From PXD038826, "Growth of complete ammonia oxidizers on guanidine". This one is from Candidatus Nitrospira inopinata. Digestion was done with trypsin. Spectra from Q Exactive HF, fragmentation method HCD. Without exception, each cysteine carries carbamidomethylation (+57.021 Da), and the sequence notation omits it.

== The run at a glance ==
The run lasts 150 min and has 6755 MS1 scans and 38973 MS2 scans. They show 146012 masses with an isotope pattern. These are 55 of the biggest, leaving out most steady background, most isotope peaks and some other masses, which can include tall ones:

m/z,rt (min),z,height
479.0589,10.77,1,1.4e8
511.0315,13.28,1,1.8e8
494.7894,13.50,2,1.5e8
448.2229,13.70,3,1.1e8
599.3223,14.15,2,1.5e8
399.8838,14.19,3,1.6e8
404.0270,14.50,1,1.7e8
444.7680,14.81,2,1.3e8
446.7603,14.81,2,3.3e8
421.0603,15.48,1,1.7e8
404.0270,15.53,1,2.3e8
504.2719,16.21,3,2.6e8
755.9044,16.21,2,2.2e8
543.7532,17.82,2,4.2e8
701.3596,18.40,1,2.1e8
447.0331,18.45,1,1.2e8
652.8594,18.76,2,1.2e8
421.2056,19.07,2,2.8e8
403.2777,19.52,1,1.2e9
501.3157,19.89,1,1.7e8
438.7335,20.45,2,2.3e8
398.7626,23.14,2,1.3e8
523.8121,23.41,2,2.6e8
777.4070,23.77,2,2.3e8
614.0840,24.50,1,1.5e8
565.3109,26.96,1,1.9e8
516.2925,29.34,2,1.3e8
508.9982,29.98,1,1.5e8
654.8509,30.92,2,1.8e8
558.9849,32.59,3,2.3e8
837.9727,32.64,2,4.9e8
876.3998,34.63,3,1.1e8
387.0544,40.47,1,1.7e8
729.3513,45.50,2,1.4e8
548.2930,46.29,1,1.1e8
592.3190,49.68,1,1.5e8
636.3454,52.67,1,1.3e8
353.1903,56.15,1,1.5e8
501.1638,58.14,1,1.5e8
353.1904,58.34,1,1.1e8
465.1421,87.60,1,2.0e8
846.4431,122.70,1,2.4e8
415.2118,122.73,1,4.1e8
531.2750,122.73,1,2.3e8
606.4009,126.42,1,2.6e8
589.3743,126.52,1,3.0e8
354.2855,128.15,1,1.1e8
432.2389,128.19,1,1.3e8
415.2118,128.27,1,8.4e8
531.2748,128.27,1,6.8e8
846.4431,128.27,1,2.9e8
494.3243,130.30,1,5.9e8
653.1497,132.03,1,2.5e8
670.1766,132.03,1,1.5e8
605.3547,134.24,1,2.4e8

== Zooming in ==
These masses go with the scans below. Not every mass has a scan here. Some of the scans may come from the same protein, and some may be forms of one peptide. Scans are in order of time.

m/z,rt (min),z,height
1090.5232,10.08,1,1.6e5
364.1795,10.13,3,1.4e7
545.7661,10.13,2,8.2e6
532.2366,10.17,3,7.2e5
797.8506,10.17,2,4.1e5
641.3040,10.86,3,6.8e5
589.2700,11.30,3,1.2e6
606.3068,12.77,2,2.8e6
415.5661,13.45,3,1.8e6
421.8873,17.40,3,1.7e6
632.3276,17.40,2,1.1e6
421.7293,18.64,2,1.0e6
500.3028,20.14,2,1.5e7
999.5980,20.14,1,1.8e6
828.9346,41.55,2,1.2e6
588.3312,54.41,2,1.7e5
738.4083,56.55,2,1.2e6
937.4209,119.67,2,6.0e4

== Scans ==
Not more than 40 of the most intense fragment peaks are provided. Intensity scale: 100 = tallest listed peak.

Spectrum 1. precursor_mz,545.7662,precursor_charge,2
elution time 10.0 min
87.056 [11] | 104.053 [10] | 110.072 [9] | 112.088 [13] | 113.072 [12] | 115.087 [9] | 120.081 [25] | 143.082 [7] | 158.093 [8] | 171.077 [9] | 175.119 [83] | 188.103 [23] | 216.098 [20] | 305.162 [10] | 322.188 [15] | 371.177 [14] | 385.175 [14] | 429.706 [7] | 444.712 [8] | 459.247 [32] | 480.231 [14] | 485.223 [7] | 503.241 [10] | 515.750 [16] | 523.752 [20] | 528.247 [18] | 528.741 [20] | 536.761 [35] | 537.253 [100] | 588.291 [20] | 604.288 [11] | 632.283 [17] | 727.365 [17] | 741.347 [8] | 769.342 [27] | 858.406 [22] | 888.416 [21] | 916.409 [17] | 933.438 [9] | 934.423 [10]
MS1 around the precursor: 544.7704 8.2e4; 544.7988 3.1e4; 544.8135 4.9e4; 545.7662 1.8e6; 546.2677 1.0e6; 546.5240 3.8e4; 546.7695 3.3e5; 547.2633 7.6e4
What each peak is:
y1 +R 175.119
y2 +F 322.188
y3 +H 459.247
y4 +E 588.291
b2 +NT 216.098
b4 +MR 503.241
b5 +E 632.283
b6 +H 769.342
b6^2 385.175
b7 +F 916.409
y1-NH3 158.093
y2-NH3 305.162
y5-NH3 727.365
y6-NH3 858.406
y6-NH3^2 429.706
y7-NH3^2 480.231
a1 87.056
a2 188.103
a5 604.288
a6 741.347
a7 888.416
p-H2O^2 536.761
p-NH3^2 537.253
imm(M) 104.053
imm(H) 110.072
imm(R-NH3) 112.088
imm(F) 120.081
Candidates, best first:
#1 NTMREHFR | 98%
Protein: Proteasome subunit beta (prcB, A0A0S4KUX8, Candidatus Nitrospira)

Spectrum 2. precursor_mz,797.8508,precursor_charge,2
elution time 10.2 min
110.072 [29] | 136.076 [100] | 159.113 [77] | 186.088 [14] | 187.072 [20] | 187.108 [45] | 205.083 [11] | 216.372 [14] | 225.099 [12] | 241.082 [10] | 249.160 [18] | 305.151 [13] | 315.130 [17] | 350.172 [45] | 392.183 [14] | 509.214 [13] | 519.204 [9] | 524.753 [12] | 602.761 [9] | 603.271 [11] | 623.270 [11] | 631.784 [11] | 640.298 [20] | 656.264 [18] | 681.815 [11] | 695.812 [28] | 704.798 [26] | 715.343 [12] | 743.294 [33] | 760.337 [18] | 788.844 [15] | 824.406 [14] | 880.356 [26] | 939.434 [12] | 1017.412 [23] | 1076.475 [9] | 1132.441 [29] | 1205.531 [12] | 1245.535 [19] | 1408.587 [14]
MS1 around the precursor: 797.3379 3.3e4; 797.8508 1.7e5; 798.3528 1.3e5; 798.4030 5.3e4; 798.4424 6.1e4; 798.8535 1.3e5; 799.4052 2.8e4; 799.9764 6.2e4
What each peak is:
y2 +EG 205.083
y5 +EGQ 519.204
y6 +H 656.264
y7 +S 743.294
y8 +H 880.356
y9 +H 1017.412
y9^2 509.214
y10 +D 1132.441
y11 +I 1245.535
y11^2 623.270
y12 +Y 1408.587
y12^2 704.798
b2 +SV 187.108
b3 +Y 350.172
b6 +IDH 715.343
b8 +HS 939.434
b10 +HE 1205.531
b10^2 603.271
b11^2 +G 631.784
b12^2 +Q 695.812
b13^2 +E 760.337
y2-H2O 187.072
y3-H2O 315.130
a2 159.113
p-H2O^2 788.844
internal GQ 186.088
internal HS 225.099
internal YID 392.183
imm(H) 110.072
imm(Y) 136.076
Candidates, best first:
#1 SVYIDHHSHEGQEG | 99%
Protein: Chlorite dismutase (cld, A0A0S4KKY5, Candidatus Nitrospira)

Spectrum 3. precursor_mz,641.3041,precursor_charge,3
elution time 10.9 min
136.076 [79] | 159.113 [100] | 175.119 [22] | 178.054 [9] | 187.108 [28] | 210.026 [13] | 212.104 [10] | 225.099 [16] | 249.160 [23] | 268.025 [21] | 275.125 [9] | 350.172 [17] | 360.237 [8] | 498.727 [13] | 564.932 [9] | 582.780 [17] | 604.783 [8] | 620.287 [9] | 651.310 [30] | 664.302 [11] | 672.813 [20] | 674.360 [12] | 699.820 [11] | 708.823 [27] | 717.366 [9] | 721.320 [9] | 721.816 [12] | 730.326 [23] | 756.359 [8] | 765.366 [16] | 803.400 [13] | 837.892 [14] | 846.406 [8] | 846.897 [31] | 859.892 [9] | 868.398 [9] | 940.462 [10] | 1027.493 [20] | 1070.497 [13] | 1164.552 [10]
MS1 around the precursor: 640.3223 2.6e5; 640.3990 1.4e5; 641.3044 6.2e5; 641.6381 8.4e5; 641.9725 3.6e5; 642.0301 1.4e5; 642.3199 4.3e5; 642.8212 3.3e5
What each peak is: nothing assigned
Candidates, best first: none found

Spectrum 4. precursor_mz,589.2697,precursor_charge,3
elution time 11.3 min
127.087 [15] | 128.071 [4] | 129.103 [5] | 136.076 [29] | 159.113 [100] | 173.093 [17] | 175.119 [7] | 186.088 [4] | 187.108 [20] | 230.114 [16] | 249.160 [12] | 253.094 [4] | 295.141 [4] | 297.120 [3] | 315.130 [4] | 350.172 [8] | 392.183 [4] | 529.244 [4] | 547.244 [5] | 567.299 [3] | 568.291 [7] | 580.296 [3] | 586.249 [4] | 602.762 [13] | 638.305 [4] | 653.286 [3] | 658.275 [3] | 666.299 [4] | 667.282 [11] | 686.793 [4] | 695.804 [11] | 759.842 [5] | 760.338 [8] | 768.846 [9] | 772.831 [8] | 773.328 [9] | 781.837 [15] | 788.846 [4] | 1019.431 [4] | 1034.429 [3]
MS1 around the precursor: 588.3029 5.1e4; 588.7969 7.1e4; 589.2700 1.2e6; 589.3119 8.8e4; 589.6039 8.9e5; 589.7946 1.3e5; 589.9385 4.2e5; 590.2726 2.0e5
What each peak is: nothing assigned
Candidates, best first: no confident match

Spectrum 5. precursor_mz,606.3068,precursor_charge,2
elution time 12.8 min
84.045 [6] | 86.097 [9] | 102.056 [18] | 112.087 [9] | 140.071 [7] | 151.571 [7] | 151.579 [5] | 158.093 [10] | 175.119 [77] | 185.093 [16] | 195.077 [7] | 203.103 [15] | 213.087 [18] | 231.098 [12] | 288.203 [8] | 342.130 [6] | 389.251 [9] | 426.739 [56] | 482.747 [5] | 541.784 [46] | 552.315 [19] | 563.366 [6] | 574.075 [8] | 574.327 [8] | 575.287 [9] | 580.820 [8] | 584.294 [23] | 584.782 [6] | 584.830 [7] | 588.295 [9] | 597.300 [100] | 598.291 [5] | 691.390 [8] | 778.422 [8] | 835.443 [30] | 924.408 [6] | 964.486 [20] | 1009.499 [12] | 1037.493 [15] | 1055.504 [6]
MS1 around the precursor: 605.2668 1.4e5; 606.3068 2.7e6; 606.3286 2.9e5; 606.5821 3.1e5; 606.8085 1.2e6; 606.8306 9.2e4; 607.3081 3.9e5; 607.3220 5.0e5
What each peak is:
y1 +R 175.119
y2 +L 288.203
y3 +T 389.251
y4 +Y 552.315
y7^2 +GSR 426.739
y9^2 +TE 541.784
b2 +ET 231.098
b8 924.408
b9 +L 1037.493
y1-NH3 158.093
y5-NH3 691.390
y6-NH3 778.422
y7-NH3 835.443
y8-NH3 964.486
y8-NH3^2 482.747
b2-H2O 213.087
b3-H2O 342.130
a1 102.056
a2 203.103
a9 1009.499
p-H2O^2 597.300
imm(E-H2O) 84.045
imm(L/I) 86.097
imm(R-NH3) 112.087
Candidates, best first:
#1 ETEGSRYTLR | 99%
Protein: Chlorite dismutase (cld, A0A0S4KKY5, Candidatus Nitrospira)

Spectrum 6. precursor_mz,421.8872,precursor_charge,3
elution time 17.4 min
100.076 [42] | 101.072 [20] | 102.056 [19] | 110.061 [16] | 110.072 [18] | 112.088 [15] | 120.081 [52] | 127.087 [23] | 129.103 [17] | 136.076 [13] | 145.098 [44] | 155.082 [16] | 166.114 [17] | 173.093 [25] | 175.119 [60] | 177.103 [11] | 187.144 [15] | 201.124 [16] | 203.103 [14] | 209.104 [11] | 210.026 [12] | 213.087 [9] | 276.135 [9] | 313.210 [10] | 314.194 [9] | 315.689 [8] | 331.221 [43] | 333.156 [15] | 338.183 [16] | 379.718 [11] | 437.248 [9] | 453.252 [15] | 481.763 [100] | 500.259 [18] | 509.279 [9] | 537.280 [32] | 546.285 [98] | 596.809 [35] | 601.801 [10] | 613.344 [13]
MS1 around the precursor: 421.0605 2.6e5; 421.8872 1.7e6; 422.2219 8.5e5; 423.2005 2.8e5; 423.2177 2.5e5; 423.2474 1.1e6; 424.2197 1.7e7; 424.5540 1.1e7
What each peak is:
y1 +R 175.119
y2 +R 331.221
y2^2 166.114
y5^2 +IAD 315.689
y6^2 +Q 379.718
y7^2 +F 453.252
y8^2 +G 481.763
y9^2 +E 546.285
y10^2 +T 596.809
b2 +AT 173.093
y2-H2O 313.210
y2-NH3 314.194
y4-NH3 500.259
y5-NH3 613.344
y9-H2O^2 537.280
b2-H2O 155.082
a2 145.098
internal FQ 276.135
internal GFQ 333.156
imm(Q) 101.072
imm(E) 102.056
imm(R-NH3) 112.088
imm(F) 120.081
Candidates, best first:
#1 ATEGFQIADRR | 99%
Protein: Proteasome subunit beta (prcB, A0A0S4KUX8, Candidatus Nitrospira)

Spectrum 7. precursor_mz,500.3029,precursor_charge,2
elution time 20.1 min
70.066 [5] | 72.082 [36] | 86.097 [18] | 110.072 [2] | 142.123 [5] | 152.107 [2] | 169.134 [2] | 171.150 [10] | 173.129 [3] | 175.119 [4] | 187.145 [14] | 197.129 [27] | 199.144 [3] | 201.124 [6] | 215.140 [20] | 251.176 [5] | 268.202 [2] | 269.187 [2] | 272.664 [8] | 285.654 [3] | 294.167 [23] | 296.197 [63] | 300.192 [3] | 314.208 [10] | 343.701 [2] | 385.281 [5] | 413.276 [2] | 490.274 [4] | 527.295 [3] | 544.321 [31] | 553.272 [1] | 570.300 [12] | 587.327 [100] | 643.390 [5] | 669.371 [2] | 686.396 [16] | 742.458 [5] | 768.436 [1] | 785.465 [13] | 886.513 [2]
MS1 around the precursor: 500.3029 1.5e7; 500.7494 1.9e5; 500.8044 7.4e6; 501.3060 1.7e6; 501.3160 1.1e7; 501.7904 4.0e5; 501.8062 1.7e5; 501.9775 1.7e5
What each peak is:
y1 +R 175.119
y4 +GK(carb)S 490.274
y5 +P 587.327
y5^2 294.167
y6 +V 686.396
y6^2 343.701
y7 +V 785.465
y8 +T 886.513
b2 +LT 215.140
b3 +V 314.208
b4 +V 413.276
y5-NH3 570.300
y5-NH3^2 285.654
y6-NH3 669.371
y7-NH3 768.436
b2-H2O 197.129
b3-H2O 296.197
a2 187.145
a4 385.281
internal VV-CO 171.150
internal TV-CO 173.129
internal VV 199.144
internal TV 201.124
internal TVV 300.192
imm(P) 70.066
imm(V) 72.082
imm(L/I) 86.097
Candidates, best first:
#1 LTVVPGK(carb)SR | 85%
#2 anything else | 15%
Protein: Chlorite dismutase (cld, A0A0S4KKY5, Candidatus Nitrospira)

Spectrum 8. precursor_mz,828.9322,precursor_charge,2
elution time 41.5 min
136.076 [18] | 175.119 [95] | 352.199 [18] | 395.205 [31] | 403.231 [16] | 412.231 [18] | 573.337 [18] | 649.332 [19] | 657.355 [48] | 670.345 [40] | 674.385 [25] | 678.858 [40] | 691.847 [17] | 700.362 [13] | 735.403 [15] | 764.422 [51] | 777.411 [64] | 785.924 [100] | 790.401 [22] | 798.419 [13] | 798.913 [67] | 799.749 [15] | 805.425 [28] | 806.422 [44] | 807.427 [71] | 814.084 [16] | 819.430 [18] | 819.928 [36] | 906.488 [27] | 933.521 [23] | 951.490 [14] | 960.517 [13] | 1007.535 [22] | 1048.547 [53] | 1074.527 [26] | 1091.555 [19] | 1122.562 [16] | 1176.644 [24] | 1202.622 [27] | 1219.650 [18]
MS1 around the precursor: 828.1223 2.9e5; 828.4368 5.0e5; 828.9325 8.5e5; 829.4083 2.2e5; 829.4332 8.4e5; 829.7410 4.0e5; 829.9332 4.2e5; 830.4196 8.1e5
What each peak is:
y1 +R 175.119
y7 906.488
y8 +T 1007.535
y9 +D 1122.562
b5 649.332
b8 +TPI 960.517
p-H2O^2 819.430
p-NH3^2 819.928
imm(Y) 136.076
Candidates, best first:
#1 YTLRDTPIFTCIR as its M+1 isotope | 75%
#2 anything else | 25%
Protein: Chlorite dismutase (cld, A0A0S4KKY5, Candidatus Nitrospira), if the peptide is right

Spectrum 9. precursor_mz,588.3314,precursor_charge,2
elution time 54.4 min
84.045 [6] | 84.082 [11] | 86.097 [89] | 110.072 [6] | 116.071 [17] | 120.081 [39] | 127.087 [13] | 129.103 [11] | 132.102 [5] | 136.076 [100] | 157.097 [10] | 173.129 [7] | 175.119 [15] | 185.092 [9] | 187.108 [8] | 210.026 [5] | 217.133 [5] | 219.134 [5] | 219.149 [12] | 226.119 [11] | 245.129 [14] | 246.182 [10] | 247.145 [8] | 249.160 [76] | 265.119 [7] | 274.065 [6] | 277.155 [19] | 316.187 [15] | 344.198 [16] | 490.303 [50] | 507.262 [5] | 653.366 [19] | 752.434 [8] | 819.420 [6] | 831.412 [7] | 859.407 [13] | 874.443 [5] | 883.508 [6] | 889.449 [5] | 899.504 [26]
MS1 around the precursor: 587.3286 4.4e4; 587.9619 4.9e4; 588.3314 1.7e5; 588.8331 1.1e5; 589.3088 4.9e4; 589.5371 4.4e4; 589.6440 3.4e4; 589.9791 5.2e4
What each peak is:
y2 +VK 246.182
y4 +PF 490.303
y5 +Y 653.366
y6 +V 752.434
y7 +F 899.504
b2 +YI 277.155
y1-H2O 129.103
a2 249.160
internal PF-CO 217.133
internal FV-CO 219.149
internal PF 245.129
internal FV 247.145
internal PFV 344.198
internal FVYP 507.262
imm(K-NH3) 84.082
imm(L/I) 86.097
imm(F) 120.081
imm(Y) 136.076
Candidates, best first:
#1 YIFVYPFVK | 99%
Protein: Chlorite dismutase (cld, A0A0S4KKY5, Candidatus Nitrospira)

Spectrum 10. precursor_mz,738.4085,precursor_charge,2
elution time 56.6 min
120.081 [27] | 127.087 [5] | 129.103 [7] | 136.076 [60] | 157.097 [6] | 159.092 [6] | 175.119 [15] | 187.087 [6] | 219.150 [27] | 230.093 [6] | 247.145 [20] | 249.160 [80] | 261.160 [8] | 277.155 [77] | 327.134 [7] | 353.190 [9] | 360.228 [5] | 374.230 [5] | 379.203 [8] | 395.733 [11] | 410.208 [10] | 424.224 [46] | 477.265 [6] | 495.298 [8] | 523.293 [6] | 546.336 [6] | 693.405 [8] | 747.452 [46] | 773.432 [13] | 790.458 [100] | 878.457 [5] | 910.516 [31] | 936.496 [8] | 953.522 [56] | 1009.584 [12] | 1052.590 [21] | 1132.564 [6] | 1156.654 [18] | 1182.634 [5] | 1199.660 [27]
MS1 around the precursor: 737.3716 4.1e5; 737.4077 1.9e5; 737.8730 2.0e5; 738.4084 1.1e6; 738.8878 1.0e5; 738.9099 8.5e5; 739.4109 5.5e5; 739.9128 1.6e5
Compared with scan 9, the neutral mass is about 300.15 Da heavier. The peaks in common include scan 9's b2. Shifted by that mass: that scan's y2 to 546.336 (y4 here), y4 to 790.458 (y6 here), y5 to 953.522 (y7 here), y6 to 1052.590 (y8 here), y7 to 1199.660 (y9 here).
What each peak is:
y1 +R 175.119
y4 +VK(carb)T 546.336
y5 +F 693.405
y6 +P 790.458
y6^2 395.733
y7 +Y 953.522
y7^2 477.265
y8 +V 1052.590
y9 +F 1199.660
b2 +YI 277.155
b3 +F 424.224
b4 +V 523.293
y6-NH3 773.432
y7-NH3 936.496
b9-H2O 1182.634
a2 249.160
a4 495.298
internal FV-CO 219.150
internal FV 247.145
internal IF 261.160
internal IFV 360.228
internal FVY 410.208
imm(F) 120.081
imm(Y) 136.076
Candidates, best first:
#1 YIFVYPFVK(carb)TR | 85%
#2 anything else | 15%
Protein: Chlorite dismutase (cld, A0A0S4KKY5, Candidatus Nitrospira)

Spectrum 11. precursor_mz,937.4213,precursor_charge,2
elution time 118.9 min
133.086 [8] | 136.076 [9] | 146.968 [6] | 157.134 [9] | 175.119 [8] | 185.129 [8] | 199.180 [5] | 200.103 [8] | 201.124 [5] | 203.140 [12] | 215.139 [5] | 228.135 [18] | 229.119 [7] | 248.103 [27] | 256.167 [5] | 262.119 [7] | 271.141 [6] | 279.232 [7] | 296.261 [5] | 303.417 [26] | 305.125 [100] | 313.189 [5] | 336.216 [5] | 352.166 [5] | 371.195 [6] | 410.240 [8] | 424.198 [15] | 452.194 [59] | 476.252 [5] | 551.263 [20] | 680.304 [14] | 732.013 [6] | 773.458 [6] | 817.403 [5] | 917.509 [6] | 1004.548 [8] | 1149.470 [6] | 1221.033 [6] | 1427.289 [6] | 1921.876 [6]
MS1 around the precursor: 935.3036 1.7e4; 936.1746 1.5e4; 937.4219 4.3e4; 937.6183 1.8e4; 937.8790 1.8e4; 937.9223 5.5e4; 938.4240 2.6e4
What each peak is: nothing assigned
Candidates, best first: unassigned

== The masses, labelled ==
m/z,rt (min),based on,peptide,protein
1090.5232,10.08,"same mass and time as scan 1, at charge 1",NTMREHFR,prcB
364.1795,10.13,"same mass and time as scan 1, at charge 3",NTMREHFR,prcB
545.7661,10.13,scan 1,NTMREHFR,prcB
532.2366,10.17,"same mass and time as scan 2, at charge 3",SVYIDHHSHEGQEG,cld
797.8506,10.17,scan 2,SVYIDHHSHEGQEG,cld
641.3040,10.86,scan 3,unassigned,-
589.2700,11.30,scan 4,unassigned,-
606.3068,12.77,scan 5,ETEGSRYTLR,cld
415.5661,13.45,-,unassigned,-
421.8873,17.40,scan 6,ATEGFQIADRR,prcB
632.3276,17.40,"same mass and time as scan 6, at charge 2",ATEGFQIADRR,prcB
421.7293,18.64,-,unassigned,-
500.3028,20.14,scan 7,LTVVPGK(carb)SR,cld
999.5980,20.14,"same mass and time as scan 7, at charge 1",LTVVPGK(carb)SR,cld
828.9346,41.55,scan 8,YTLRDTPIFTCIR as its M+1 isotope (uncertain),"cld, if the peptide is right"
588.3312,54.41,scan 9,YIFVYPFVK,cld
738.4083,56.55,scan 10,YIFVYPFVK(carb)TR,cld
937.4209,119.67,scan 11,unassigned,-

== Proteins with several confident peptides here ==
- Scans 1 and 6: 2 peptides of Proteasome subunit beta (prcB, A0A0S4KUX8, Candidatus Nitrospira). These scans cover residues 78-88 and 201-208 of its 279 residues.
- Scans 2, 5, 7, 9 and 10: 5 peptides of Chlorite dismutase (cld, A0A0S4KKY5, Candidatus Nitrospira). These scans cover residues 112-125, 128-147 and 210-219 of its 240 residues. Scan 8 may belong here too.